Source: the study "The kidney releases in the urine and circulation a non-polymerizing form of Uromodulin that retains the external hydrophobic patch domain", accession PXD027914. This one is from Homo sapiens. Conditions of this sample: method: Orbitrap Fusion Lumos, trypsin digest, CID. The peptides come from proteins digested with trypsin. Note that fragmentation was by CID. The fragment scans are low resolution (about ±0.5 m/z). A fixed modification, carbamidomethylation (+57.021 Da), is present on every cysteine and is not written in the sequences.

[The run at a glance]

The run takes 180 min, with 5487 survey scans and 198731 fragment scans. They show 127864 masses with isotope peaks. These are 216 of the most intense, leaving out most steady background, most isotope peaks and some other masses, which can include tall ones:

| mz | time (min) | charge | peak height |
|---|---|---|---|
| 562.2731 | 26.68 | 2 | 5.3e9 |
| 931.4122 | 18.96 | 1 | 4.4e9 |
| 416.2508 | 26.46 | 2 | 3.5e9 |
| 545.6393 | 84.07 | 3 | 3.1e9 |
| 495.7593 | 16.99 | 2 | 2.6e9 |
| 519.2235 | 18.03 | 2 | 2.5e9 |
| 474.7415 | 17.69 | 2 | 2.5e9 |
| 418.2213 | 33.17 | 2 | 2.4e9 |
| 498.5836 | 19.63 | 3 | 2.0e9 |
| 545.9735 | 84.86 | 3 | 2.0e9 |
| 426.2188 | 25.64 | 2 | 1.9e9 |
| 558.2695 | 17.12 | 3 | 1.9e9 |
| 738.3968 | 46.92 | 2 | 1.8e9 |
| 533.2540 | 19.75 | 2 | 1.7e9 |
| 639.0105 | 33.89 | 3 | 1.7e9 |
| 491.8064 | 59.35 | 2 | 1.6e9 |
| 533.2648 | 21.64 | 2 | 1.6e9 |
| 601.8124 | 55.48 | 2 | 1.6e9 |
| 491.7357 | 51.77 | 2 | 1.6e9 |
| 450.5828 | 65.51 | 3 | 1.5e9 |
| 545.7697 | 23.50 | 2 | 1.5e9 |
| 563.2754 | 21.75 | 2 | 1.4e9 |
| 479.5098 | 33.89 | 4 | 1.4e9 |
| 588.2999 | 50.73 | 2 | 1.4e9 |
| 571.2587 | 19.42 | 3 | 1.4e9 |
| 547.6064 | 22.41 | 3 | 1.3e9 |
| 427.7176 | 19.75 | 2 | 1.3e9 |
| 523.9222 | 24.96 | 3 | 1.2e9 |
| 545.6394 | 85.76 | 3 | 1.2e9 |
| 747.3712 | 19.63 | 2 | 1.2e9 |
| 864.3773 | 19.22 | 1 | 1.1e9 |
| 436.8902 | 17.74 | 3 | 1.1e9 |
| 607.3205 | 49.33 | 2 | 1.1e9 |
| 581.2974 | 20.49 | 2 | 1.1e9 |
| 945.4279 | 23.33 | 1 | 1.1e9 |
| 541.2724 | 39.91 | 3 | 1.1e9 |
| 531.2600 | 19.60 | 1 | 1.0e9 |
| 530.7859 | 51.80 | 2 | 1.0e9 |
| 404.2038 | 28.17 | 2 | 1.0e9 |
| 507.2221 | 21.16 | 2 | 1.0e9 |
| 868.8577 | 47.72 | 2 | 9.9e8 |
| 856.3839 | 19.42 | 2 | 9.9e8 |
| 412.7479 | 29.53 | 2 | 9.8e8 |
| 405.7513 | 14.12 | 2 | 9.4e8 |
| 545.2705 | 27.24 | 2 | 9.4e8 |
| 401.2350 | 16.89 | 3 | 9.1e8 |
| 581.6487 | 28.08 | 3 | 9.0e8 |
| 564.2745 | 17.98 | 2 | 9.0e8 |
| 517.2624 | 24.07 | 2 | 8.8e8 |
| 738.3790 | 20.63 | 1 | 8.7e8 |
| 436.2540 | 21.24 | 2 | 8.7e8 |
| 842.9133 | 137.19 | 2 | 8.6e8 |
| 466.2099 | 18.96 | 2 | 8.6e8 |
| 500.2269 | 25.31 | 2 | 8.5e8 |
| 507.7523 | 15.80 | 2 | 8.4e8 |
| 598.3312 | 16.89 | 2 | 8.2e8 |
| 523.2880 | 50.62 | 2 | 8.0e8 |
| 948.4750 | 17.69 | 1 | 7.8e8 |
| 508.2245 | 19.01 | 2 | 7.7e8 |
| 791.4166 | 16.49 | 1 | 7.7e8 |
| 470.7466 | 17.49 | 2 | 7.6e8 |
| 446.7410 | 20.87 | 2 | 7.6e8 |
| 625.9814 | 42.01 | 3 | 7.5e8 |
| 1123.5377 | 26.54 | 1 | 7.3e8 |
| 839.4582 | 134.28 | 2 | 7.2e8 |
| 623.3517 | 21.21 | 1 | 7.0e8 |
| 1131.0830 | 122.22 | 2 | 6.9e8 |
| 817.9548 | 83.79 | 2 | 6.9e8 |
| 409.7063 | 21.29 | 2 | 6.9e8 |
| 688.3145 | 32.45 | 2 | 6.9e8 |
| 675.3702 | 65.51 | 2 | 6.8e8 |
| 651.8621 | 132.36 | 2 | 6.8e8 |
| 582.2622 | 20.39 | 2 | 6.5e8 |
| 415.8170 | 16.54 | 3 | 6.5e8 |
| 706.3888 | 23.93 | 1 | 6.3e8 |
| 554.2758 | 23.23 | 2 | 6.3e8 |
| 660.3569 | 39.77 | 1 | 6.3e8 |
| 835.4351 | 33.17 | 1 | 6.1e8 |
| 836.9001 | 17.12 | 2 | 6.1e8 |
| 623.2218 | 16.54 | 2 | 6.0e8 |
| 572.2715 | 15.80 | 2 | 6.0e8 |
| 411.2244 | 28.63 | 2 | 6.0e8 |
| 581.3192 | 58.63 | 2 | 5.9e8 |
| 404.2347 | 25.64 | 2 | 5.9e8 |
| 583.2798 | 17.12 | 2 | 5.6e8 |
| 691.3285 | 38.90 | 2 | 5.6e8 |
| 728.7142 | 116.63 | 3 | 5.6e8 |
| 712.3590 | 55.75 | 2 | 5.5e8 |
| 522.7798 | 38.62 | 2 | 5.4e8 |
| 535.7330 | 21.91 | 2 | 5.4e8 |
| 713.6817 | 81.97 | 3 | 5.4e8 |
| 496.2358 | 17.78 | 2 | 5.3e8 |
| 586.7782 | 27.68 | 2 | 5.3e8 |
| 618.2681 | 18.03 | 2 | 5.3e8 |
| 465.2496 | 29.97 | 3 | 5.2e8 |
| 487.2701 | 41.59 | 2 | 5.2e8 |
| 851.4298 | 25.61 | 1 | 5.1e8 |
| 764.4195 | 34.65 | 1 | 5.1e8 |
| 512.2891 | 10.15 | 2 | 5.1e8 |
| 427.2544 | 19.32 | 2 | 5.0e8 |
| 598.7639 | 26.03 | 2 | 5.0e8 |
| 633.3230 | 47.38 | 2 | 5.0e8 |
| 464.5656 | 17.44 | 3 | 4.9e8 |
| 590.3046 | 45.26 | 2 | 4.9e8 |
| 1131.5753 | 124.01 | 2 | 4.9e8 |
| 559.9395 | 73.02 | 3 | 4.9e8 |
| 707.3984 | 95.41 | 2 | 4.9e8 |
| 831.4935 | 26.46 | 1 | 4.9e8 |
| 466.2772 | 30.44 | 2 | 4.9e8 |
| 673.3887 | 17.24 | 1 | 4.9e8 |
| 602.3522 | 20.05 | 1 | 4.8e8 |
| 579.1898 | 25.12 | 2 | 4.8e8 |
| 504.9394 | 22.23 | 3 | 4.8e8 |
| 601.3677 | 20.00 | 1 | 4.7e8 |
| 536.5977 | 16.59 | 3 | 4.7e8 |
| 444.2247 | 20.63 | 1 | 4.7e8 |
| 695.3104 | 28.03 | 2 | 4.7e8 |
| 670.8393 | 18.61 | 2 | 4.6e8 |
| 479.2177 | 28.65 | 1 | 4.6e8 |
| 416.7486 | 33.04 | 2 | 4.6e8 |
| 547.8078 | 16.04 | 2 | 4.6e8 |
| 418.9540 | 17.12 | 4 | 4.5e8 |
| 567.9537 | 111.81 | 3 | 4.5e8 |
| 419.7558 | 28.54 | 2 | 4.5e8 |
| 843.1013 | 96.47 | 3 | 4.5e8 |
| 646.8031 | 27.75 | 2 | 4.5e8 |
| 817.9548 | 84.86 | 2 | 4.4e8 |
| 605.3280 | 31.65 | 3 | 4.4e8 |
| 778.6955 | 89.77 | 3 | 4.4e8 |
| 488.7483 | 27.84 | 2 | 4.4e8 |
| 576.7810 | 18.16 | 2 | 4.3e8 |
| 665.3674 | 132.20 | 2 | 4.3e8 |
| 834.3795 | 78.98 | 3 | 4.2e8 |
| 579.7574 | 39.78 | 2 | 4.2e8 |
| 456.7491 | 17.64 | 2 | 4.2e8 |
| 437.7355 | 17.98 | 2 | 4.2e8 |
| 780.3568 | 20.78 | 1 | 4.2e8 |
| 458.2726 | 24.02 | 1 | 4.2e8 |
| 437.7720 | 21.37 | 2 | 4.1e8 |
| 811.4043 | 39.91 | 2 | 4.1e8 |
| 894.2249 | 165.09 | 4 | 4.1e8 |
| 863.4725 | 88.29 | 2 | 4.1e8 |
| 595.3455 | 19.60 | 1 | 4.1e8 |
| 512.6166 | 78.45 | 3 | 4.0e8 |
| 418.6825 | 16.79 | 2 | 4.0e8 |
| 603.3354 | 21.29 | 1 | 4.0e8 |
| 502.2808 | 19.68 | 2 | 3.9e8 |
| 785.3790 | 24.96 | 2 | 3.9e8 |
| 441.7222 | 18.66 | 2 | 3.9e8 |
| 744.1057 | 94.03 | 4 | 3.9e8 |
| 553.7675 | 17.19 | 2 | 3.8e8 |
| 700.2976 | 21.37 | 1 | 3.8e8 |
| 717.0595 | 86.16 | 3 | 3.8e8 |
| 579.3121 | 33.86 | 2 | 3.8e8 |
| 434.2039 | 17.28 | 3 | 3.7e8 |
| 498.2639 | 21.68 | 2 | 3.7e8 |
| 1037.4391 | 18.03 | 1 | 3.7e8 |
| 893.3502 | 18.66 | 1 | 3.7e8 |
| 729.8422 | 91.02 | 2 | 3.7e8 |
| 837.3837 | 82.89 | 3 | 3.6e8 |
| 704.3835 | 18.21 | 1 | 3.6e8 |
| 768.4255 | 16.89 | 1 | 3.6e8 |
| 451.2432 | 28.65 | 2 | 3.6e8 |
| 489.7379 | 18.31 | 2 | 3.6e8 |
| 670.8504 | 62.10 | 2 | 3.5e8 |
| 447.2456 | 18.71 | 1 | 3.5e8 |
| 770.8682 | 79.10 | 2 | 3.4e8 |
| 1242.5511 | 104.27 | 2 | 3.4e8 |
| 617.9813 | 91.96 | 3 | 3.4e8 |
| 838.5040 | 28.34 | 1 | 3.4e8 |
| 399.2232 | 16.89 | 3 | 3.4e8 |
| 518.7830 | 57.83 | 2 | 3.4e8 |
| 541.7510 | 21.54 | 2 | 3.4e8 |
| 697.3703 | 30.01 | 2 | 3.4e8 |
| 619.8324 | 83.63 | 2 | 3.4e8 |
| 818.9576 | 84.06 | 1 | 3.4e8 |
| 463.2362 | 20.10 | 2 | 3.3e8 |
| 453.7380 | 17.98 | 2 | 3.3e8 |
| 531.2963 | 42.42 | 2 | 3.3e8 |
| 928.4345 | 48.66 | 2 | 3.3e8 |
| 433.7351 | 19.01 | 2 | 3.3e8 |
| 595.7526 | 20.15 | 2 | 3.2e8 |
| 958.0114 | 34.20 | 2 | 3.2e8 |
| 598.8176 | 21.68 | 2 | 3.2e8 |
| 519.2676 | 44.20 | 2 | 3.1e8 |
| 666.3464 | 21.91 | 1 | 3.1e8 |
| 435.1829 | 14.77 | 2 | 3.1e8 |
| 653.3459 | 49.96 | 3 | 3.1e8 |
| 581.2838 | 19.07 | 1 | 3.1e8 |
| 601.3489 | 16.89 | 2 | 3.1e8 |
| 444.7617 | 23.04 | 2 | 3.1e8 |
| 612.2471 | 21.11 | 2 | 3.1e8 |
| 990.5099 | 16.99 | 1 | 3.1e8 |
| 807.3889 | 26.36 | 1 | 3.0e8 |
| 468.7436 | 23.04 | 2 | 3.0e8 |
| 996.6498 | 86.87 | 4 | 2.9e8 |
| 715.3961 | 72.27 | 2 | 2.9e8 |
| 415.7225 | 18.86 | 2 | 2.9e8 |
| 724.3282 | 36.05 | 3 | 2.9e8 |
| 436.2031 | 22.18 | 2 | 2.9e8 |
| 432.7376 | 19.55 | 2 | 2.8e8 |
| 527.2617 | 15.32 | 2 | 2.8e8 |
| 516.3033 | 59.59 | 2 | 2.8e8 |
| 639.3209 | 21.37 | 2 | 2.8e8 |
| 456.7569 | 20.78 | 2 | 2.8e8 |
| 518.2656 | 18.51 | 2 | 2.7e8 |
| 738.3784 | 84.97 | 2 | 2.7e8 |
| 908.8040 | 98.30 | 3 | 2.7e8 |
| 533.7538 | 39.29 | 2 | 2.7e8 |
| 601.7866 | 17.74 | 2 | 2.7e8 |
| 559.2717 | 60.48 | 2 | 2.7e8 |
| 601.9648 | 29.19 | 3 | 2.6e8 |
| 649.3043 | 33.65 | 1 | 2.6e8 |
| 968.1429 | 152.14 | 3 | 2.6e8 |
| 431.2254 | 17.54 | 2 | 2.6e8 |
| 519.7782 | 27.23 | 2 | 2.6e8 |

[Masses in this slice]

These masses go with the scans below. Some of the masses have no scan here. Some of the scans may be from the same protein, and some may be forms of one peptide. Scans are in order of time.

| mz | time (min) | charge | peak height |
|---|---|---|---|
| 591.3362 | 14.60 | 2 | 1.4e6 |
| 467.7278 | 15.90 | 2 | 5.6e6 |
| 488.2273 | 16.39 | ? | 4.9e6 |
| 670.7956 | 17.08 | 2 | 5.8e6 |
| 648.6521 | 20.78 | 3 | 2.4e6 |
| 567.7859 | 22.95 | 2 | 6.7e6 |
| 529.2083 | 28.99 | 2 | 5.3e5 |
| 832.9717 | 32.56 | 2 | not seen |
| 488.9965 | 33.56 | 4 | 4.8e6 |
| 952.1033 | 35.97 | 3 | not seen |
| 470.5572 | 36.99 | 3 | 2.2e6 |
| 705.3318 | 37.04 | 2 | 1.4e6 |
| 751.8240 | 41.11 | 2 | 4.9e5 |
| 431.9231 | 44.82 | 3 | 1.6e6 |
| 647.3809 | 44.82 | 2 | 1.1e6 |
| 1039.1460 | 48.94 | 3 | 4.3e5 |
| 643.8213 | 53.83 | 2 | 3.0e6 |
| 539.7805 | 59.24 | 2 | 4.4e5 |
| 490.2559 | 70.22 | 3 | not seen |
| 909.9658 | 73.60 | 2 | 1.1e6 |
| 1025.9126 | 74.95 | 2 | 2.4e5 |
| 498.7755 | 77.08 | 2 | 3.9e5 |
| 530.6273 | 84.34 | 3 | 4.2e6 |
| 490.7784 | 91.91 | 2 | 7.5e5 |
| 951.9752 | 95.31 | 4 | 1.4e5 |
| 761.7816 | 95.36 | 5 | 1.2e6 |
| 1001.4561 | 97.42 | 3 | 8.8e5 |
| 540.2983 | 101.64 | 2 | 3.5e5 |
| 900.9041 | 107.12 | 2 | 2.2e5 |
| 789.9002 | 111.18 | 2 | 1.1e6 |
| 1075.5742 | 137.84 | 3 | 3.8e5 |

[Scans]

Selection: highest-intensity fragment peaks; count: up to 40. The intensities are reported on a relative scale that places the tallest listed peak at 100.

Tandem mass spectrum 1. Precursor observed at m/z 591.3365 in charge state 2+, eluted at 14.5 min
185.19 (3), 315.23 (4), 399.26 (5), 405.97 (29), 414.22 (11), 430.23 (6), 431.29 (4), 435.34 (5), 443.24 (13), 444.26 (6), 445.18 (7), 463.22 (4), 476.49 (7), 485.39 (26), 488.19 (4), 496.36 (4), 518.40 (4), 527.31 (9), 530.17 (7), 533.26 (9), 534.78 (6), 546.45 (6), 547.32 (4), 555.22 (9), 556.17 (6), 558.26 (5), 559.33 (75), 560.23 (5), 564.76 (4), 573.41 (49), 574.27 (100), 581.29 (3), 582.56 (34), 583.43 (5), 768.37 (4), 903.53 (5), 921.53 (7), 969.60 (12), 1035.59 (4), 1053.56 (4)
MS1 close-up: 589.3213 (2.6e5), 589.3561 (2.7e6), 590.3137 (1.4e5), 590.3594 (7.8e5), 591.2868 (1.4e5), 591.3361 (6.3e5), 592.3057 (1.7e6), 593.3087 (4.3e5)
Proposed peptides:
1. LVGGSHLKENK [99%]
Source protein: Collagen alpha-1(VI) chain (COL6A1, P12109)
Marked peaks: 518.40 (y4+); 768.37 (y6+); 969.60 (y9+); 485.39 (y9++); 534.78 (y10++); 414.22 (b5+); 921.53 (b9+); 1035.59 (b10+); 533.26 (b6-H2O+); 903.53 (b9-H2O+); 185.19 (a2+); 582.56 (prec-H2O++)

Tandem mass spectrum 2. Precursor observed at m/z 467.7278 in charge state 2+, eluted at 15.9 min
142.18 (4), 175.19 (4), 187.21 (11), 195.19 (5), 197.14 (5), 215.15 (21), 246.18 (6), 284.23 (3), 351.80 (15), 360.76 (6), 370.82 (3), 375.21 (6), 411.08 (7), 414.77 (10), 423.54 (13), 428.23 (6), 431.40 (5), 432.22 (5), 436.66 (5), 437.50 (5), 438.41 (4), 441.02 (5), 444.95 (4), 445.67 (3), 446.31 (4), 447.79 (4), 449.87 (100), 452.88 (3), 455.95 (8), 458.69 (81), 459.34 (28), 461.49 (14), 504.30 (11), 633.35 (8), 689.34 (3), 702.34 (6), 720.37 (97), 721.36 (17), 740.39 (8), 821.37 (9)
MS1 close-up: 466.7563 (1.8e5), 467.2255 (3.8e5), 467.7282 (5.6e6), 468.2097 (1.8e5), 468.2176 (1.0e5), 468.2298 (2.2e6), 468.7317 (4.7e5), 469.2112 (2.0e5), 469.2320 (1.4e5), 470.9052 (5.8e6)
Proposed peptides:
1. LTSEEEAR [99%]
Source protein: L-lactate dehydrogenase A chain (LDHA, P00338)
Marked peaks: 175.19 (y1+); 246.18 (y2+); 375.21 (y3+); 504.30 (y4+); 633.35 (y5+); 720.37 (y6+); 360.76 (y6++); 821.37 (y7+); 215.15 (b2+); 689.34 (b6+); 702.34 (y6-H2O+); 351.80 (y6-H2O++); 197.14 (b2-H2O+); 284.23 (b3-H2O+); 187.21 (a2+); 458.69 (prec-H2O++); 721.36 (y6+ M+1)

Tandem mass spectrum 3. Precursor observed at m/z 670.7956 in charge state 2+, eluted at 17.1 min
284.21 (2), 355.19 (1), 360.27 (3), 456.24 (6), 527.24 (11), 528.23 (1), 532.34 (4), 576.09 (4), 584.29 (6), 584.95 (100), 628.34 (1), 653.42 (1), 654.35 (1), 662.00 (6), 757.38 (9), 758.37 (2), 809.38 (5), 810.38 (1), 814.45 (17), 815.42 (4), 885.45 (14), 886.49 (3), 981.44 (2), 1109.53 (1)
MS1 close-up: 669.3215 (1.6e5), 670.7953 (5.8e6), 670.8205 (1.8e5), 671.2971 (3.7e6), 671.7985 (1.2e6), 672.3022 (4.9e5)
Proposed peptides:
1. GDPGEAGPQGDQGR [99%]
Source protein: Collagen alpha-1(VI) chain (COL6A1, P12109)
Marked peaks: 360.27 (y3+); 532.34 (y5+); 757.38 (y7+); 814.45 (y8+); 885.45 (y9+); 584.95 (y12++); 456.24 (b5+); 527.24 (b6+); 584.29 (b7+); 809.38 (b9+); 981.44 (b11+); 1109.53 (b12+); 662.00 (prec-H2O++); 528.23 (b6+ M+1); 758.37 (y7+ M+1); 810.38 (b9+ M+1); 815.42 (y8+ M+1); 886.49 (y9+ M+1)

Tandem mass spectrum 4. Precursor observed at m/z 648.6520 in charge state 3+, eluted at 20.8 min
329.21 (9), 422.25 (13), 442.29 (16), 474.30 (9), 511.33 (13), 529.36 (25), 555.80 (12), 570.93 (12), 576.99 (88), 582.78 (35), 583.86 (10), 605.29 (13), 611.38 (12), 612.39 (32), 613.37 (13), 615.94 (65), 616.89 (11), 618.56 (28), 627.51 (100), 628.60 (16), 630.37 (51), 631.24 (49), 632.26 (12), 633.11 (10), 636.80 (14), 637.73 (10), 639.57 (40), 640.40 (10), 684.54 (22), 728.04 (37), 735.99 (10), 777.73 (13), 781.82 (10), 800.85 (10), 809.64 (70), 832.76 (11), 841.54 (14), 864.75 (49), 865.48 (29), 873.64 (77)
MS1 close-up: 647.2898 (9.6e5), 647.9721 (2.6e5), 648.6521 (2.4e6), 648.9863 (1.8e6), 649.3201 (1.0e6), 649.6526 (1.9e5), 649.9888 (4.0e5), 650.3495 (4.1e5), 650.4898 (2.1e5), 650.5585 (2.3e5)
Proposed peptides:
1. VVQYSHSQM[Oxidation]QEHVSLR [90%]
Source protein: Collagen alpha-1(VI) chain (COL6A1, P12109)
Marked peaks: 474.30 (y4+); 611.38 (y5+); 684.54 (y11++); 728.04 (y12++); 809.64 (y13++); 873.64 (y14++); 582.78 (y14+++); 735.99 (b12++); 615.94 (y10++ or y15+++)

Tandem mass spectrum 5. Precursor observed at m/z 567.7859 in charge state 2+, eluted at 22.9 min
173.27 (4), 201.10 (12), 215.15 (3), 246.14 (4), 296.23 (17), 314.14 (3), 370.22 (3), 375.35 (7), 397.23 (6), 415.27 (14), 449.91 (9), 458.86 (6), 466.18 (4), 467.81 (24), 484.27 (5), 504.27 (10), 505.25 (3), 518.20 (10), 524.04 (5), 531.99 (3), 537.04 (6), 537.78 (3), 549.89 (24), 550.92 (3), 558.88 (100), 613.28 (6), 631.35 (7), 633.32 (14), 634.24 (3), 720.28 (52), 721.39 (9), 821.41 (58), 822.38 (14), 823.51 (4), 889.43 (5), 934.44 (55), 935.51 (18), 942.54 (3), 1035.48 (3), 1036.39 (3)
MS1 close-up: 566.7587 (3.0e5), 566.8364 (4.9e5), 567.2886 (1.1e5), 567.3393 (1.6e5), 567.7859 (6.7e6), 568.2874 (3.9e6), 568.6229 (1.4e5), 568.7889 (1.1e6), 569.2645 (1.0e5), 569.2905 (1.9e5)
Against scan 2, this peptide measures about 200.12 Da heavier. Recurring here: that scan's y2+, y3+, y4+, y5+, y6+ and y7+. Moved by the same mass: scan 2's b2+ to 415.27 (b4+ here), b6+ to 889.43 (b8+ here).
Proposed peptides:
1. VTLTSEEEAR [99%]
Source protein: L-lactate dehydrogenase A chain (LDHA, P00338)
Marked peaks: 246.14 (y2+); 375.35 (y3+); 504.27 (y4+); 633.32 (y5+); 720.28 (y6+); 821.41 (y7+); 934.44 (y8+); 467.81 (y8++); 1035.48 (y9+); 518.20 (y9++); 201.10 (b2+); 314.14 (b3+); 415.27 (b4+); 631.35 (b6+); 889.43 (b8+); 296.23 (b3-H2O+); 397.23 (b4-H2O+); 484.27 (b5-H2O+); 613.28 (b6-H2O+); 942.54 (b9-H2O+); 173.27 (a2+); 558.88 (prec-H2O++); 505.25 (y4+ M+1); 634.24 (y5+ M+1); 721.39 (y6+ M+1); 822.38 (y7+ M+1); 935.51 (y8+ M+1); 1036.39 (y9+ M+1)

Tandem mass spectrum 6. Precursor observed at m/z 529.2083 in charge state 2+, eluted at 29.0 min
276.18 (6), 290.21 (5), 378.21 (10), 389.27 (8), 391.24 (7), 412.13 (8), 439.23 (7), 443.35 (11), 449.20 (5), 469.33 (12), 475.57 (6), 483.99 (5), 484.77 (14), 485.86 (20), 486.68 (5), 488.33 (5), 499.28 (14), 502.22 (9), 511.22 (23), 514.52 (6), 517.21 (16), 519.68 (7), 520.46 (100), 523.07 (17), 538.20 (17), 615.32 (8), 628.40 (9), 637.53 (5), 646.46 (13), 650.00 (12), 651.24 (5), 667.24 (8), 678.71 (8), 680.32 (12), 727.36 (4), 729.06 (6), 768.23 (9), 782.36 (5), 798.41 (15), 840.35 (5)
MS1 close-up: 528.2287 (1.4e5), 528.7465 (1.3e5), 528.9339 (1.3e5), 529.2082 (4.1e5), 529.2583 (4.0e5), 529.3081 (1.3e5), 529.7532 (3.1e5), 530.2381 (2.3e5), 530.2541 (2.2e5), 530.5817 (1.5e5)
Proposed peptides:
1. AAFTECCQA [99%]
Source protein: Albumin (ALB, P02768)
Marked peaks: 378.21 (y3+); 538.20 (y4+); 667.24 (y5+); 768.23 (y6+); 290.21 (b3+); 391.24 (b4+); 680.32 (b6+); 840.35 (b7+); 502.22 (b5-H2O+); 520.46 (prec-H2O++)

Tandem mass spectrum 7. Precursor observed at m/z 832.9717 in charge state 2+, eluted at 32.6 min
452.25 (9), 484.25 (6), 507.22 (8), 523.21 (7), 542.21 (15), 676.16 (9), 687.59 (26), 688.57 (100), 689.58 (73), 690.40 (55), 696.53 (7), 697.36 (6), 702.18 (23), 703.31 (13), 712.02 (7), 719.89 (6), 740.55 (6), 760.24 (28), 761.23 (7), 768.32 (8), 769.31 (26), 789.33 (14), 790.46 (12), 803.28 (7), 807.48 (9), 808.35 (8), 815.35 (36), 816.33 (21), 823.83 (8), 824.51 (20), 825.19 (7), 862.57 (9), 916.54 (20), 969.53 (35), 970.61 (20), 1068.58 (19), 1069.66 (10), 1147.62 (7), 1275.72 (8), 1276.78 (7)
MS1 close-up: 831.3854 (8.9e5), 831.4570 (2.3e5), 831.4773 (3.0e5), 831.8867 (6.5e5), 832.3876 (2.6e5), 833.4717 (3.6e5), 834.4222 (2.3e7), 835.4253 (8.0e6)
Proposed peptides:
1. LEQLLVGGSHLKENK [99%]
Source protein: Collagen alpha-1(VI) chain (COL6A1, P12109)
Marked peaks: 768.32 (y6+); 969.53 (y9+); 1068.58 (y10+); 712.02 (y13++); 484.25 (b4+); 696.53 (b6+); 1147.62 (b11+); 1275.72 (b12+); 823.83 (prec-H2O++); 970.61 (y9+ M+1); 1069.66 (y10+ M+1)

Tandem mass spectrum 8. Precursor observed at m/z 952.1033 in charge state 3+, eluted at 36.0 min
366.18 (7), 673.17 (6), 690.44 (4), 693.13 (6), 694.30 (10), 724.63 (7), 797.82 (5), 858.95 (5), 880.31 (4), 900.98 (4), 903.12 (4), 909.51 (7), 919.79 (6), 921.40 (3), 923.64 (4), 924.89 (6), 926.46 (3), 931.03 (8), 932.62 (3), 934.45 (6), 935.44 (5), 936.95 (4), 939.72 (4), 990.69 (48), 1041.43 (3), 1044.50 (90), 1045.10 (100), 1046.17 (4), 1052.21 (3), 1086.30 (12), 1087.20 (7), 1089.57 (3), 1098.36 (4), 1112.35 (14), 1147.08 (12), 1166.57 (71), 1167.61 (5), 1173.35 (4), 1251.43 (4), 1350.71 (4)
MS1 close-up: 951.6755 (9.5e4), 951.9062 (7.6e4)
Proposed peptides:
1. SEHGAQQHQAEFPM[Oxidation]SPVTSVHGGTYR [90%]
Source protein: Leukocyte immunoglobulin-like receptor subfamily B member 4 (LILRB4, Q8NHJ6)
Marked peaks: 690.44 (y6+); 926.46 (y17++); 990.69 (y18++); 1251.43 (y23++); 1350.71 (b12+); 724.63 (b13++); 797.82 (b14++); 939.72 (b17++)

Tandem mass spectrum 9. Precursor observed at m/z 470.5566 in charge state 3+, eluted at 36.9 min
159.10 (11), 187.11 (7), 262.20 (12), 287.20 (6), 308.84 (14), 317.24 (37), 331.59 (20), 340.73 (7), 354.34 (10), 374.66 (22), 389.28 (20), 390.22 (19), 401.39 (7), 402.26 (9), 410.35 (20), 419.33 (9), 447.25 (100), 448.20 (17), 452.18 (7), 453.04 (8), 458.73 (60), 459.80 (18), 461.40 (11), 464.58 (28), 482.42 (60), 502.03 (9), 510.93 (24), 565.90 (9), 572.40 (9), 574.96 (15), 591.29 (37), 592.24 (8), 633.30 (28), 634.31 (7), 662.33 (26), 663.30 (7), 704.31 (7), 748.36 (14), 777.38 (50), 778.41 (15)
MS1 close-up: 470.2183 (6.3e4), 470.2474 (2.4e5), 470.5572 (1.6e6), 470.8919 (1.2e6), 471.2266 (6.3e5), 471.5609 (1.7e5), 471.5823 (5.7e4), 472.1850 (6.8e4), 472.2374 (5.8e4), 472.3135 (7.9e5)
Proposed peptides:
1. RN[Deamidated]FTAADWGQSR [95%]
Source protein: Collagen alpha-1(VI) chain (COL6A1, P12109)
Marked peaks: 262.20 (y2+); 390.22 (y3+); 447.25 (y4+); 633.30 (y5+); 317.24 (y5++); 748.36 (y6+); 374.66 (y6++); 410.35 (y7++); 419.33 (b3+); 591.29 (b5+); 662.33 (b6+); 331.59 (b6++); 777.38 (b7+); 389.28 (b7++); 482.42 (b8++); 510.93 (b9++); 574.96 (b10++); 565.90 (b10-H2O++); 464.58 (prec-H2O+++); 159.10 (W immonium); 448.20 (y4+ M+1); 592.24 (b5+ M+1); 634.31 (y5+ M+1); 663.30 (b6+ M+1); 778.41 (b7+ M+1)

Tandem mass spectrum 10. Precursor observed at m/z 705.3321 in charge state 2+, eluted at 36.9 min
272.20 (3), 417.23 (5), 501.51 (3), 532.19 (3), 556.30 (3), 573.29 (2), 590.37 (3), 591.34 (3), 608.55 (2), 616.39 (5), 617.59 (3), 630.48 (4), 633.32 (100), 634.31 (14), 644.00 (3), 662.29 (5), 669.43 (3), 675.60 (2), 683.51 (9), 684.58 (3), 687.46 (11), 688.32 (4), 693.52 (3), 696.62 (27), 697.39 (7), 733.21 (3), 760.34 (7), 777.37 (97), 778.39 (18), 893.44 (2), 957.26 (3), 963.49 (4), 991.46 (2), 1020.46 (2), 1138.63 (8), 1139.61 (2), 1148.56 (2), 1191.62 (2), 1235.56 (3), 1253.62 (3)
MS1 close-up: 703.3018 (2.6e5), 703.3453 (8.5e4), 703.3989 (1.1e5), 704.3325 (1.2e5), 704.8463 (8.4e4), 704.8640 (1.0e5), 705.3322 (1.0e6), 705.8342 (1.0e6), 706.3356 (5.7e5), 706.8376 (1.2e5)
The same neutral mass as scan 9, in a different charge state and at about the same time. Recurring here: scan 9's b5+, b6+, b7+ and y5+.
Proposed peptides:
1. RN[Deamidated]FTAADWGQSR [99%]
Source protein: Collagen alpha-1(VI) chain (COL6A1, P12109)
Marked peaks: 633.32 (y5+); 991.46 (y9+); 1138.63 (y10+); 1253.62 (y11+); 272.20 (b2+); 591.34 (b5+); 662.29 (b6+); 777.37 (b7+); 963.49 (b8+); 1020.46 (b9+); 1148.56 (b10+); 616.39 (y5-NH3+); 573.29 (b5-H2O+); 760.34 (b7-NH3+); 696.62 (prec-H2O++); 617.59 (y5-NH3+ M+1); 634.31 (y5+ M+1); 778.39 (b7+ M+1); 1139.61 (y10+ M+1)

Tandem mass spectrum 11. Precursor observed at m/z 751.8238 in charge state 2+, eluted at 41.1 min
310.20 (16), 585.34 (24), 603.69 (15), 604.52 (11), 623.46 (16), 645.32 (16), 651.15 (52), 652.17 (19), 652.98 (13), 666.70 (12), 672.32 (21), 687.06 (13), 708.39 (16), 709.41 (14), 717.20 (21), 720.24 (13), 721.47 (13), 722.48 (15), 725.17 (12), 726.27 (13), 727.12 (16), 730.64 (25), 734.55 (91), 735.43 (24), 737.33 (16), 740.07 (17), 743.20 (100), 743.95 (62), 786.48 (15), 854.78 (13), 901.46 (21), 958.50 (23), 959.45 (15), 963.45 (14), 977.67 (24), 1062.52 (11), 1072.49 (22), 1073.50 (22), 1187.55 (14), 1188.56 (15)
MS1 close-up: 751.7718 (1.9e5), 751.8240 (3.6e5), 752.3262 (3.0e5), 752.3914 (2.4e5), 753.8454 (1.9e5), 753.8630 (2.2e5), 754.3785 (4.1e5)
Proposed peptides:
1. SDLDNGN[Deamidated]NSFQYK [90%]
Source protein: Cadherin-19 (CDH19, Q9H159)
Marked peaks: 310.20 (y2+); 585.34 (y4+); 672.32 (y5+); 786.48 (y6+); 901.46 (y7+); 958.50 (y8+); 1072.49 (y9+); 1187.55 (y10+); 651.15 (y11++); 708.39 (y12++); 717.20 (b7+); 743.20 (prec-H2O++); 959.45 (y8+ M+1)

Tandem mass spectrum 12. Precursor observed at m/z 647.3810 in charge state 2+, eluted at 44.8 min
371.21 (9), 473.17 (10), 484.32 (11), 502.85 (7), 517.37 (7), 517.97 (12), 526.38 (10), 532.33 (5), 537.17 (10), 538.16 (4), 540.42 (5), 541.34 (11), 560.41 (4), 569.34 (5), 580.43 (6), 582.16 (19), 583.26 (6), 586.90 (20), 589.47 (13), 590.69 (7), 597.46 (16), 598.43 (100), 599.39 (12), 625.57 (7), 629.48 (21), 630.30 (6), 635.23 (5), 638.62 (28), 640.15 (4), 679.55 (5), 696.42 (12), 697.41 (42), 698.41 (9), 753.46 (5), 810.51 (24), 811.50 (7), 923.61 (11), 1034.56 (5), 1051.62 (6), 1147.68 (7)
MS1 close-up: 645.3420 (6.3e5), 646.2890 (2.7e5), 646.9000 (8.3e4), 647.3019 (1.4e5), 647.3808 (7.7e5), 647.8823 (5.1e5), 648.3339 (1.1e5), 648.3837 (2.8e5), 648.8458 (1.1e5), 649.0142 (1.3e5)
Relative to scan 7, the neutral mass is about 371.18 Da lighter. Recurring here: scan 7's b6+ and b11+. Moved by the same mass, divided by the ion's charge: scan 7's y9+ to 598.43 (y6+ here), y10+ to 697.41 (y7+ here), y13++ to 526.38 (y10++ here).
Proposed peptides:
1. LEQLLVGGSHLK [99%]
Source protein: Collagen alpha-1(VI) chain (COL6A1, P12109)
Marked peaks: 541.34 (y5+); 598.43 (y6+); 697.41 (y7+); 923.61 (y9+); 1051.62 (y10+); 526.38 (y10++); 371.21 (b3+); 597.46 (b5+); 696.42 (b6+); 753.46 (b7+); 1034.56 (b10+); 1147.68 (b11+); 517.37 (y10-H2O++); 569.34 (a5+); 484.32 (y4+ or b4+); 810.51 (y8+ or b8+); 638.62 (prec-H2O++); 599.39 (y6+ M+1); 698.41 (y7+ M+1)

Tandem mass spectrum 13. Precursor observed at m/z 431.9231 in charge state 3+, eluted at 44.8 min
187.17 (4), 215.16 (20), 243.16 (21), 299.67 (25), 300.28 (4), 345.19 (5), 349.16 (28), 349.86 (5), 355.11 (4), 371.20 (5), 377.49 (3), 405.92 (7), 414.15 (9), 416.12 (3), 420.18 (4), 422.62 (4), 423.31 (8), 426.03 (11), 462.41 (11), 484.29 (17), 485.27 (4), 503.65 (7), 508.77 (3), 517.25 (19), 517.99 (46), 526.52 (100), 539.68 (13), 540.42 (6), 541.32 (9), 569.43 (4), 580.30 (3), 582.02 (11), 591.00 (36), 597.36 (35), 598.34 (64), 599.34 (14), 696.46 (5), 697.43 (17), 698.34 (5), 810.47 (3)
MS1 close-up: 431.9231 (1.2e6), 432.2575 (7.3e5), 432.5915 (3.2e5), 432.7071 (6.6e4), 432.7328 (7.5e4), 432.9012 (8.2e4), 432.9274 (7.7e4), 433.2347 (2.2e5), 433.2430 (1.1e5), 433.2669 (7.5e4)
The same neutral mass as scan 12, at another charge and at about the same time. The peaks in common include scan 12's b3+, b5+, b6+, y5+, y6+, y7+ and y10++.
Proposed peptides:
1. LEQLLVGGSHLK [99%]
Source protein: Collagen alpha-1(VI) chain (COL6A1, P12109)
Marked peaks: 541.32 (y5+); 598.34 (y6+); 299.67 (y6++); 697.43 (y7+); 462.41 (y9++); 526.52 (y10++); 591.00 (y11++); 243.16 (b2+); 371.20 (b3+); 597.36 (b5+); 696.46 (b6+); 517.99 (b10++); 582.02 (y11-H2O++); 508.77 (b10-H2O++); 215.16 (a2+); 349.16 (y7++ or b6++); 484.29 (y4+ or b4+); 426.03 (prec-H2O+++); 599.34 (y6+ M+1); 698.34 (y7+ M+1)

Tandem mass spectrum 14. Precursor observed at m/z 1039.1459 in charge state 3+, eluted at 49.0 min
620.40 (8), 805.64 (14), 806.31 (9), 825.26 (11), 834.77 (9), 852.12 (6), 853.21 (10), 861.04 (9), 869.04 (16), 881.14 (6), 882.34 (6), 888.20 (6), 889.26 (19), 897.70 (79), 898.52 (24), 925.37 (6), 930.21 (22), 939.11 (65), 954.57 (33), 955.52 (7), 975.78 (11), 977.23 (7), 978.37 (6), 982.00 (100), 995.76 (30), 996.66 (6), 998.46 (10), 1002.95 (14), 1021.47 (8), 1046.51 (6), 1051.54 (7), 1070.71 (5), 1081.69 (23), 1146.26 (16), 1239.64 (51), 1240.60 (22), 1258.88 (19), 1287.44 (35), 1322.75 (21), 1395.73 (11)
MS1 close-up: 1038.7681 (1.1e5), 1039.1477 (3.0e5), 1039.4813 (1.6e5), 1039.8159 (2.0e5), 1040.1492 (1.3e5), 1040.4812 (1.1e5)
Proposed peptides:
1. GDP[Oxidation]GEAGPQGDQGREGPVGVP[Oxidation]GDP[Oxidation]GEAGPIGP[Oxidation]K [20%]
2. GDP[Oxidation]GEAGPQGDQGREGPVGVP[Oxidation]GDP[Oxidation]GEAGP[Oxidation]IGPK [20%]
Source protein: Collagen alpha-1(VI) chain (COL6A1, P12109), if the peptide is right
Marked peaks, assuming the first: 954.57 (y10+); 1239.64 (y13+); 620.40 (y13++); 1395.73 (y15+); 1146.26 (y24++); 1258.88 (y26++); 1287.44 (y27++); 1322.75 (y28++); 925.37 (y29+++); 982.00 (y31+++); 882.34 (b10+); 861.04 (b18++); 939.11 (b20++); 995.76 (b21++); 1081.69 (b23++); 852.12 (b18-H2O++); 930.21 (b20-H2O++); 825.26 (b9+ or y18++); 889.26 (b19++ or y19++); 955.52 (y10+ M+1); 1240.60 (y13+ M+1)

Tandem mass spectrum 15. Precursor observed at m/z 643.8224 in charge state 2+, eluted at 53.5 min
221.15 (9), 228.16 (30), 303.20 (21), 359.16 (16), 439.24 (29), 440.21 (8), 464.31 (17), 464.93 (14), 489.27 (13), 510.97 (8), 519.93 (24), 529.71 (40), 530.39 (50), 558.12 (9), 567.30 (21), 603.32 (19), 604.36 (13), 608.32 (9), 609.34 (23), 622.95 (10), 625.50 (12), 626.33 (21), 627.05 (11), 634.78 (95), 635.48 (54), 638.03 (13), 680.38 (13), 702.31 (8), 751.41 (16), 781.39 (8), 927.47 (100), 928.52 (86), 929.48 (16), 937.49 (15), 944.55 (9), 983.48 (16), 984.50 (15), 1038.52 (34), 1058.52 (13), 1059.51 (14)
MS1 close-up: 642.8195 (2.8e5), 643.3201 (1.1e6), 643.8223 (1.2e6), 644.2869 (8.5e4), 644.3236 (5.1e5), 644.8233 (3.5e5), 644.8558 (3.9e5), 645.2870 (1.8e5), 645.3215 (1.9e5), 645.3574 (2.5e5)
Proposed peptides:
1. TFTGEALQYTR [99%]
Source protein: Collagen alpha-1(VI) chain (COL6A1, P12109)
Marked peaks: 439.24 (y3+); 567.30 (y4+); 680.38 (y5+); 751.41 (y6+); 937.49 (y8+); 1038.52 (y9+); 519.93 (y9++); 702.31 (b7-H2O+); 221.15 (a2+); 983.48 (a9+); 634.78 (prec-H2O++); 440.21 (y3+ M+1)

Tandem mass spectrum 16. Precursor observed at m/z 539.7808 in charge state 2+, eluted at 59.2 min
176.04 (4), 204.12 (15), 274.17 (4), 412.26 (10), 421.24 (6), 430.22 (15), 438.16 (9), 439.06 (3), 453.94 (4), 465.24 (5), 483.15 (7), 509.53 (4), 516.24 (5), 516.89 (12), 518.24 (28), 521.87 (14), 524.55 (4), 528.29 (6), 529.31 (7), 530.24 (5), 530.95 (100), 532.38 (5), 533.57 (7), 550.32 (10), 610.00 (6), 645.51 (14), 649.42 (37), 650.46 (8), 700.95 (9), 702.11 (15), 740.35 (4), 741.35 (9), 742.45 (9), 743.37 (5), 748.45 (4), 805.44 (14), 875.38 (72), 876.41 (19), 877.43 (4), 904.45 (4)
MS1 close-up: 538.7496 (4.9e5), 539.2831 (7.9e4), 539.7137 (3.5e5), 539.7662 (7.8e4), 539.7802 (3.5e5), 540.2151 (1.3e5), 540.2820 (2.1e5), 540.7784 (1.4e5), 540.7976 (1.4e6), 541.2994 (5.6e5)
Proposed peptides:
1. DGTGVVEFVR [99%]
Source protein: Serine/arginine-rich splicing factor 1 (SRSF1, Q07955)
Marked peaks: 421.24 (y3+); 550.32 (y4+); 649.42 (y5+); 748.45 (y6+); 453.94 (y8++); 430.22 (b5+); 529.31 (b6+); 904.45 (b9+); 532.38 (y4-H2O+); 412.26 (b5-H2O+); 805.44 (y7+ or b8+); 530.95 (prec-H2O++); 650.46 (y5+ M+1)

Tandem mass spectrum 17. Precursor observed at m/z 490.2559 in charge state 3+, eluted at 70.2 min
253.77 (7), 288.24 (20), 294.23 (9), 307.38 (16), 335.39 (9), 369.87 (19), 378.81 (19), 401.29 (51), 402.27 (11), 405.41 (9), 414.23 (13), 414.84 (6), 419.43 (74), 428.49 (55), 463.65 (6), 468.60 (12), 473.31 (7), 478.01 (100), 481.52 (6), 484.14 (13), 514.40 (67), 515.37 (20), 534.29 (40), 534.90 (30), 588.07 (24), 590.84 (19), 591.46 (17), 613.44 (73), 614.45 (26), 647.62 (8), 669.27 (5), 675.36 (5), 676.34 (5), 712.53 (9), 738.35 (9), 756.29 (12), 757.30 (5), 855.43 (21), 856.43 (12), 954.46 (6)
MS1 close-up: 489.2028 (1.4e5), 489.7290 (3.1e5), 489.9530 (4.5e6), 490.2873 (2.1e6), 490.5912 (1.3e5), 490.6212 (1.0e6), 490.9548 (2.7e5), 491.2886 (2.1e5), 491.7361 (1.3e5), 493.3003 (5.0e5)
Proposed peptides: no reliable match

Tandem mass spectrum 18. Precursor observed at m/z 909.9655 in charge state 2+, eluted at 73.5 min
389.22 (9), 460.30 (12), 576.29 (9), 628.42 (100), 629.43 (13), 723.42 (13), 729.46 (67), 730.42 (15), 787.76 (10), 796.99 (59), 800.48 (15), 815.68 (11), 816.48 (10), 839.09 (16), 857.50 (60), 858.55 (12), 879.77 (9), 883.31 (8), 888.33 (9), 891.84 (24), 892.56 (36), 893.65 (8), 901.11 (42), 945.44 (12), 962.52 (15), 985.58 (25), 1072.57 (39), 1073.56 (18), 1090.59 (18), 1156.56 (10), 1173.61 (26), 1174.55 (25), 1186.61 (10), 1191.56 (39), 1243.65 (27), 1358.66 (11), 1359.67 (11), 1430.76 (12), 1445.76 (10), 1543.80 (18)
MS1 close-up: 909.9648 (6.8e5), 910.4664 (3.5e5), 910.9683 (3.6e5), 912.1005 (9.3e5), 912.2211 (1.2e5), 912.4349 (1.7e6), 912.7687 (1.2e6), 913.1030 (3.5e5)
Proposed peptides:
1. LLFSDGNSQGATPAAIEK [99%]
Source protein: Collagen alpha-1(VI) chain (COL6A1, P12109)
Marked peaks: 389.22 (y3+); 460.30 (y4+); 628.42 (y6+); 729.46 (y7+); 800.48 (y8+); 857.50 (y9+); 985.58 (y10+); 1072.57 (y11+); 1186.61 (y12+); 1243.65 (y13+); 1358.66 (y14+); 1445.76 (y15+); 723.42 (y15++); 796.99 (y16++); 576.29 (b5+); 962.52 (b9+); 1090.59 (b11+); 1191.56 (b12+); 1430.76 (b15+); 1543.80 (b16+); 945.44 (b9-NH3+); 1173.61 (b12-H2O+); 901.11 (prec-H2O++); 629.43 (y6+ M+1); 858.55 (y9+ M+1)

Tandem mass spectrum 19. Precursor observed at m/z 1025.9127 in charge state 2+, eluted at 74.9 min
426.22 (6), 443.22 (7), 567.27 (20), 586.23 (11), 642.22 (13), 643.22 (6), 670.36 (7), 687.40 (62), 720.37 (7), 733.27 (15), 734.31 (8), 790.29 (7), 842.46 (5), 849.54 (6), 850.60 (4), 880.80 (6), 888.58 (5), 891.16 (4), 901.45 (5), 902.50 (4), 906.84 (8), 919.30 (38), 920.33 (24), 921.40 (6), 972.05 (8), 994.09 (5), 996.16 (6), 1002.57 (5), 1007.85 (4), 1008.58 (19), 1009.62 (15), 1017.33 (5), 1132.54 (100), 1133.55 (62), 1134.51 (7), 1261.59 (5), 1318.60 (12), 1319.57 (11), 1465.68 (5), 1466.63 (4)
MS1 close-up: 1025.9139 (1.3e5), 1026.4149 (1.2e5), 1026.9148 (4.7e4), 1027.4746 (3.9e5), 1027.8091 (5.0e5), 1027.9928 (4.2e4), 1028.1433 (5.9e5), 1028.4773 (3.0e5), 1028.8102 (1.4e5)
Proposed peptides:
1. [Gln->pyro-Glu]-QQEGCFGEPDAEDEELSK [99%]
Source protein: UPF0764 protein C16orf89 (C16orf89, Q6UX73)
Marked peaks: 720.37 (y6+); 849.54 (y7+); 1132.54 (y10+); 1261.59 (y11+); 1318.60 (y12+); 1465.68 (y13+); 426.22 (b4+); 586.23 (b5+); 733.27 (b6+); 790.29 (b7+); 919.30 (b8+); 901.45 (b8-H2O+); 734.31 (b6+ M+1); 1133.55 (y10+ M+1); 1319.57 (y12+ M+1); 1466.63 (y13+ M+1)

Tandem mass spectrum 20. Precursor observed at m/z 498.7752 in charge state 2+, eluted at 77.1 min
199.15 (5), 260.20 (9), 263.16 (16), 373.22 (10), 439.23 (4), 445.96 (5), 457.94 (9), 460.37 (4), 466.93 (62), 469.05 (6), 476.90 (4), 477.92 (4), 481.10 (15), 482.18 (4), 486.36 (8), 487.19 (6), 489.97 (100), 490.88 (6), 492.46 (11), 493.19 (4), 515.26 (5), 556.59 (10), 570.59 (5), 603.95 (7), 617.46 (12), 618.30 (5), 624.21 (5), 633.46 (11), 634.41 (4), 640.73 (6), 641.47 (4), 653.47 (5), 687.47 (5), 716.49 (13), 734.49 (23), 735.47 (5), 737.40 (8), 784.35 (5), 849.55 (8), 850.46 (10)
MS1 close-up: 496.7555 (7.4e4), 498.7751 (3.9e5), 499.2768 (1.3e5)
Proposed peptides:
1. M[Oxidation]DTFLLIK [99%]
Source protein: Leukocyte immunoglobulin-like receptor subfamily B member 4 (LILRB4, Q8NHJ6)
Marked peaks: 260.20 (y2+); 373.22 (y3+); 486.36 (y4+); 633.46 (y5+); 734.49 (y6+); 849.55 (y7+); 263.16 (b2+); 624.21 (b5+); 737.40 (b6+); 850.46 (b7+); 716.49 (y6-H2O+); 493.19 (b4-H2O+); 489.97 (prec-H2O++); 634.41 (y5+ M+1); 735.47 (y6+ M+1)

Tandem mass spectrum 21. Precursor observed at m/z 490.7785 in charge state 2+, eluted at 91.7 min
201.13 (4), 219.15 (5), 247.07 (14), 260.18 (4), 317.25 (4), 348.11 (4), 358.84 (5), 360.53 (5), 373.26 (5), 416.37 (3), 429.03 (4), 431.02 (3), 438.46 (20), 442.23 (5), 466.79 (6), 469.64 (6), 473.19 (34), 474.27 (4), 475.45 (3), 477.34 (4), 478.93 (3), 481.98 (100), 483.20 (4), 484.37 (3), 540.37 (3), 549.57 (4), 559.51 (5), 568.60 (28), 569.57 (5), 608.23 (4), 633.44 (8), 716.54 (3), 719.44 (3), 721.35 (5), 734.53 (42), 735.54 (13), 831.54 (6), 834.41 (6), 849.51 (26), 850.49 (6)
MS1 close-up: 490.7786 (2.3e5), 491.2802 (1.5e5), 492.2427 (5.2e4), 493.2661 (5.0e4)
Relative to scan 20, the neutral mass is about 15.99 Da lighter. Shared peaks include that scan's y2+, y3+, y5+, y6+ and y7+. Shifted by that mass: scan 20's b2+ to 247.07, b5+ to 608.23, b6+ to 721.35, b7+ to 834.41.
Proposed peptides:
1. MDTFLLIK [99%]
Source protein: Leukocyte immunoglobulin-like receptor subfamily B member 4 (LILRB4, Q8NHJ6)
Marked peaks: 260.18 (y2+); 373.26 (y3+); 633.44 (y5+); 317.25 (y5++); 734.53 (y6+); 849.51 (y7+); 247.07 (b2+); 348.11 (b3+); 608.23 (b5+); 721.35 (b6+); 834.41 (b7+); 716.54 (y6-H2O+); 831.54 (y7-H2O+); 219.15 (a2+); 481.98 (prec-H2O++); 735.54 (y6+ M+1); 850.49 (y7+ M+1)

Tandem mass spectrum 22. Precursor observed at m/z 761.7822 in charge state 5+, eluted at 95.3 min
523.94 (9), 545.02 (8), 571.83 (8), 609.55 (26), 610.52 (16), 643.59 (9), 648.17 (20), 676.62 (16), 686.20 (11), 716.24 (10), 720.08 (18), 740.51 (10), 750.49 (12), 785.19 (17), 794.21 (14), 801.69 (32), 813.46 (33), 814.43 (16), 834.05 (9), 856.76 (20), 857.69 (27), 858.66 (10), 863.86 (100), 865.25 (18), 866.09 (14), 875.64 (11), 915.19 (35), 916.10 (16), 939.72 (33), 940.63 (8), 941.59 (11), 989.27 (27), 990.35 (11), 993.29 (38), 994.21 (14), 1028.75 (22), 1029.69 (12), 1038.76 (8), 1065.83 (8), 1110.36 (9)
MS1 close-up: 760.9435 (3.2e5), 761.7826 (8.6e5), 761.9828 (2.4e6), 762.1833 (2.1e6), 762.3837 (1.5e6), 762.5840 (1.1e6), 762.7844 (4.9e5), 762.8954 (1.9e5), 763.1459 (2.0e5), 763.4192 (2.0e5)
Proposed peptides:
1. LSRDELVKFEPGQSYAGVVQYSHSQMQEHVSLR [99%]
Source protein: Collagen alpha-1(VI) chain (COL6A1, P12109)
Marked peaks: 720.08 (y12++); 801.69 (y13++); 915.19 (y15++); 643.59 (y16+++); 993.29 (y17++); 1028.75 (y18++); 863.86 (y23+++); 813.46 (b7+); 941.59 (b8+); 545.02 (b9++); 609.55 (b10++); 750.49 (b13++); 794.21 (b14++); 875.64 (b15++); 939.72 (b17++); 989.27 (b18++); 1038.76 (b19++); 740.51 (y6+ or y19+++); 814.43 (b7+ M+1)

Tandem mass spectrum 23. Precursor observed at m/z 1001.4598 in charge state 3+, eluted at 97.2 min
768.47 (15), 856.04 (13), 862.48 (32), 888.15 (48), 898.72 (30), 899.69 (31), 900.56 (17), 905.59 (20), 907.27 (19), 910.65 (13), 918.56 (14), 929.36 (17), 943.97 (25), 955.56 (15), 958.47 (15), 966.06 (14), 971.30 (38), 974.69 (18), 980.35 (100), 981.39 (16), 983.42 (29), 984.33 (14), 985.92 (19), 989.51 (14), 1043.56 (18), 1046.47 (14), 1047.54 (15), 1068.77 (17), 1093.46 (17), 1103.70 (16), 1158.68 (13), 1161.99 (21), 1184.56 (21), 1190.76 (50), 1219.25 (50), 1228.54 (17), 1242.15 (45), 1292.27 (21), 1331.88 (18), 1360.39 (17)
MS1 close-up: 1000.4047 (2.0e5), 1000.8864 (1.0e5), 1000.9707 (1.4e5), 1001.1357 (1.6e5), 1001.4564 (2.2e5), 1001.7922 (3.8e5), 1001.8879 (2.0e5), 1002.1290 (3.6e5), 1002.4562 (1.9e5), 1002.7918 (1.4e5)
Proposed peptides:
1. GPEGPQGP[Oxidation]P[Oxidation]GHQGP[Oxidation]P[Oxidation]GPDECEILDIIM[Oxidation]K [20%]
2. GPEGPQGP[Oxidation]P[Oxidation]GHQGPP[Oxidation]GP[Oxidation]DECEILDIIM[Oxidation]K [15%]
Source protein: Collagen alpha-1(VI) chain (COL6A1, P12109), if the peptide is right
Marked peaks, assuming the first: 888.15 (y15++); 980.35 (y17++); 1190.76 (y21++); 1219.25 (y22++); 856.04 (y23+++); 1331.88 (y24++); 1360.39 (y25++); 1043.56 (b11+); 1228.54 (b13+); 862.48 (b18++); 1184.56 (b23++); 1242.15 (b24++)

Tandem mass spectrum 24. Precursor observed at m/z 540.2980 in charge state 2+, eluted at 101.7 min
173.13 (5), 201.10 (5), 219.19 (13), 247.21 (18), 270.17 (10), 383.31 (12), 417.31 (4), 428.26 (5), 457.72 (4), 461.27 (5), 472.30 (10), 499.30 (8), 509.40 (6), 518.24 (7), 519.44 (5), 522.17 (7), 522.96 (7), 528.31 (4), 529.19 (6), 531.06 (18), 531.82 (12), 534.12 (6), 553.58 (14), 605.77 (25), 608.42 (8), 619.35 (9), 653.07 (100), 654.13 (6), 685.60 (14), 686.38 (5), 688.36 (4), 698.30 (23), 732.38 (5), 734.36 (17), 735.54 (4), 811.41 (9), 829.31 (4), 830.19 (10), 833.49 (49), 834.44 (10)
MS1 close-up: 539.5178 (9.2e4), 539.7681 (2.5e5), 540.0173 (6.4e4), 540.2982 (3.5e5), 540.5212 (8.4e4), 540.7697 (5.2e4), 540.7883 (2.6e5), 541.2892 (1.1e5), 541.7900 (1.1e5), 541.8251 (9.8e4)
Proposed peptides:
1. FVVDFPLSR [98%]
Source protein: Inter-alpha-trypsin inhibitor heavy chain H5 (ITIH5, Q86UX2)
Marked peaks: 472.30 (y4+); 619.35 (y5+); 734.36 (y6+); 833.49 (y7+); 417.31 (y7++); 247.21 (b2+); 461.27 (b4+); 608.42 (b5+); 688.36 (b6-NH3+); 219.19 (a2+); 735.54 (y6+ M+1); 834.44 (y7+ M+1)

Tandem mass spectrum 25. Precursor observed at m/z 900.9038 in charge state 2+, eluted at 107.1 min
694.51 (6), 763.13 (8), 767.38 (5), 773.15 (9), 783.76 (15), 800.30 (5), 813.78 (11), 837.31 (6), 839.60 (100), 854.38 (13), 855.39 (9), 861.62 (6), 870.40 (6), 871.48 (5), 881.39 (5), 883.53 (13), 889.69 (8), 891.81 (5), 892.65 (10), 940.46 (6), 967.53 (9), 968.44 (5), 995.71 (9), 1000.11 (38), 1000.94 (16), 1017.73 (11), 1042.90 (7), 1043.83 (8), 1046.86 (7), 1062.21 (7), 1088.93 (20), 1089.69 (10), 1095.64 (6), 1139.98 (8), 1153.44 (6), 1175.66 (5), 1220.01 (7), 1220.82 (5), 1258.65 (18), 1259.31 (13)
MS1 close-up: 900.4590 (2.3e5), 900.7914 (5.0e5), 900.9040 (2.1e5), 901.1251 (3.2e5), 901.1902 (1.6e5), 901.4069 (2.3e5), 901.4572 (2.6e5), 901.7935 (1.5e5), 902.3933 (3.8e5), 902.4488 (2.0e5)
Proposed peptides:
1. IYNGEEQIDCWFAR [90%]
Source protein: Inter-alpha-trypsin inhibitor heavy chain H5 (ITIH5, Q86UX2)
Marked peaks: 854.38 (y6+); 967.53 (y7+); 1095.64 (y8+); 763.13 (y12++); 837.31 (y6-NH3+); 968.44 (y7+ M+1)

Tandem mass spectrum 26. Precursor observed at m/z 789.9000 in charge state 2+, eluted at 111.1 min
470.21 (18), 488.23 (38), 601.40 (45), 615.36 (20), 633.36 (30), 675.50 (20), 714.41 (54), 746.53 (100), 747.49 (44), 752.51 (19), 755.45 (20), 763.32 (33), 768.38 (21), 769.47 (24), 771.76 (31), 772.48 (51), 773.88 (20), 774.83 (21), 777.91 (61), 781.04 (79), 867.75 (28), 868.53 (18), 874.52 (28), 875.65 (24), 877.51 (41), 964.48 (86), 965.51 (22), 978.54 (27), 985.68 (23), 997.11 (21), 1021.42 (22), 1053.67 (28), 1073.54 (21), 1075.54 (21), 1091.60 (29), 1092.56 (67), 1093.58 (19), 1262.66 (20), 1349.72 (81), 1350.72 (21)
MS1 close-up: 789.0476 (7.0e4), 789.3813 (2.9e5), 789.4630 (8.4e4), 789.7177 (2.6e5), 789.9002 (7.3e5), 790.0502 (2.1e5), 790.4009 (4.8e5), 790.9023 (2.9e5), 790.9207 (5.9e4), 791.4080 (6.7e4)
Proposed peptides:
1. TQSGLQSYLLQFHG [99%]
Source protein: Endothelial protein C receptor (PROCR, Q9UNN8)
Marked peaks: 488.23 (y4+); 601.40 (y5+); 714.41 (y6+); 877.51 (y7+); 964.48 (y8+); 1092.56 (y9+); 1262.66 (y11+); 1349.72 (y12+); 675.50 (y12++); 615.36 (b6+); 978.54 (b9+); 1091.60 (b10+); 752.51 (b13++); 1075.54 (y9-NH3+); 1073.54 (b10-H2O+); 470.21 (b5-NH3+ or y4-H2O+); 781.04 (prec-H2O++); 965.51 (y8+ M+1); 1093.58 (y9+ M+1); 1350.72 (y12+ M+1)

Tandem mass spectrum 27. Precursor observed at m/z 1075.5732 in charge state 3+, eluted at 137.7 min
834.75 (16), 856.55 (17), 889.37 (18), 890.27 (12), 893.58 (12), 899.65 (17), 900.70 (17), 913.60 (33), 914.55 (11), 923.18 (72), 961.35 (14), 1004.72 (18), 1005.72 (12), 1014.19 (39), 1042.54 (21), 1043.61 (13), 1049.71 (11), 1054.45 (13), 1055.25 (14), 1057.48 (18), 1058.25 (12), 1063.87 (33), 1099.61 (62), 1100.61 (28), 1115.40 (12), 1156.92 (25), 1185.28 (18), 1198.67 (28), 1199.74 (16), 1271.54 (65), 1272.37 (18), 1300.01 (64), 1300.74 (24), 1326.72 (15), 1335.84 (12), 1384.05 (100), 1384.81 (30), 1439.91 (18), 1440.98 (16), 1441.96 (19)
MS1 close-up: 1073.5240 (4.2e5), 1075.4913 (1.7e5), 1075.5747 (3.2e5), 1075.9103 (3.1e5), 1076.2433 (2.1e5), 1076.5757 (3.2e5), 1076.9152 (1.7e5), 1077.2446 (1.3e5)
Proposed peptides:
1. LTEDPAGPSQN[Deamidated]LTHPLLLQVGEGPEAVLTVK [65%]
2. LTEDPAGPSQ[Deamidated]NLTHPLLLQVGEGPEAVLTVK [10%]
Source protein: Inter-alpha-trypsin inhibitor heavy chain H5 (ITIH5, Q86UX2), if the peptide is right
Marked peaks, assuming the first: 856.55 (y8+); 913.60 (y9+); 1042.54 (y10+); 1099.61 (y11+); 1198.67 (y12+); 1326.72 (y13+); 1115.40 (y21++); 1271.54 (y24++); 1300.01 (y25++); 1384.05 (y27++); 923.18 (y27+++); 893.58 (b17++); 1014.19 (b19++); 1063.87 (b20++); 1156.92 (b22++); 1185.28 (b23++); 1439.91 (y14+ or b28++); 914.55 (y9+ M+1); 1043.61 (y10+ M+1); 1100.61 (y11+ M+1); 1199.74 (y12+ M+1)

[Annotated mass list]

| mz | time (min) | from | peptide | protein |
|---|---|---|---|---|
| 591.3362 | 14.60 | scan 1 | LVGGSHLKENK | COL6A1 |
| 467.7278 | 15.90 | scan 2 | LTSEEEAR | LDHA |
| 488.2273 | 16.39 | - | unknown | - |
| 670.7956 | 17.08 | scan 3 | GDPGEAGPQGDQGR | COL6A1 |
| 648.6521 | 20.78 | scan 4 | VVQYSHSQM[Oxidation]QEHVSLR | COL6A1 |
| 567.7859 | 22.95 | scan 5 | VTLTSEEEAR | LDHA |
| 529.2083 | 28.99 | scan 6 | AAFTECCQA | ALB |
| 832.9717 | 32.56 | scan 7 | LEQLLVGGSHLKENK | COL6A1 |
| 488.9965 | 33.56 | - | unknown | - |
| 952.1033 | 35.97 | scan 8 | SEHGAQQHQAEFPM[Oxidation]SPVTSVHGGTYR | LILRB4 |
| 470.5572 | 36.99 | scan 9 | RN[Deamidated]FTAADWGQSR | COL6A1 |
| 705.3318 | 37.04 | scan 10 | RN[Deamidated]FTAADWGQSR | COL6A1 |
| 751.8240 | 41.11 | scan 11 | SDLDNGN[Deamidated]NSFQYK | CDH19 |
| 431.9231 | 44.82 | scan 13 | LEQLLVGGSHLK | COL6A1 |
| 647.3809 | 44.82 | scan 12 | LEQLLVGGSHLK | COL6A1 |
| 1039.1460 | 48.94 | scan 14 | GDP[Oxidation]GEAGPQGDQGREGPVGVP[Oxidation]GDP[Oxidation]GEAGPIGP[Oxidation]K (only a guess) | COL6A1, if the peptide is right |
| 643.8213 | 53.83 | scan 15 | TFTGEALQYTR | COL6A1 |
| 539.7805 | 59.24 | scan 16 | DGTGVVEFVR | SRSF1 |
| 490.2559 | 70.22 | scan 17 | unknown | - |
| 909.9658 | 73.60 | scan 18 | LLFSDGNSQGATPAAIEK | COL6A1 |
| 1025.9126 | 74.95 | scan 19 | [Gln->pyro-Glu]-QQEGCFGEPDAEDEELSK | C16orf89 |
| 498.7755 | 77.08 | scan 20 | M[Oxidation]DTFLLIK | LILRB4 |
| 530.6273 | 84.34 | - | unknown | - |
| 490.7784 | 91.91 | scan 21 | MDTFLLIK | LILRB4 |
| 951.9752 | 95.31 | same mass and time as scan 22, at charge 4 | LSRDELVKFEPGQSYAGVVQYSHSQMQEHVSLR | COL6A1 |
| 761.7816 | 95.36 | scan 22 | LSRDELVKFEPGQSYAGVVQYSHSQMQEHVSLR | COL6A1 |
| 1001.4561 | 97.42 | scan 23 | GPEGPQGP[Oxidation]P[Oxidation]GHQGP[Oxidation]P[Oxidation]GPDECEILDIIM[Oxidation]K (only a guess) | COL6A1, if the peptide is right |
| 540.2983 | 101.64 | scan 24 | FVVDFPLSR | ITIH5 |
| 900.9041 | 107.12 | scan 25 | IYNGEEQIDCWFAR | ITIH5 |
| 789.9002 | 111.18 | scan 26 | TQSGLQSYLLQFHG | PROCR |
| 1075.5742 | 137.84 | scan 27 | LTEDPAGPSQN[Deamidated]LTHPLLLQVGEGPEAVLTVK (uncertain) | ITIH5, if the peptide is right |

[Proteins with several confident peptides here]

- Scans 1, 3, 4, 7, 9, 10, 12, 13, 15, 18 and 22: 9 peptides of Collagen alpha-1(VI) chain (COL6A1, P12109). These scans cover residues 137-151, 211-222, 443-456, 645-677, 701-711 and 940-957 of its 1028 residues. Scans 14 and 23 may belong here too.
- Scans 2 and 5: 2 peptides of L-lactate dehydrogenase A chain (LDHA, P00338). These scans cover residues 306-315 of its 332 residues.
- Scans 8, 20 and 21: 2 peptides of Leukocyte immunoglobulin-like receptor subfamily B member 4 (LILRB4, Q8NHJ6). These scans cover residues 150-157 and 169-194 of its 448 residues.
- Scans 24 and 25: 2 peptides of Inter-alpha-trypsin inhibitor heavy chain H5 (ITIH5, Q86UX2). These scans cover residues 684-692 and 895-908 of its 942 residues. Scan 27 may belong here too.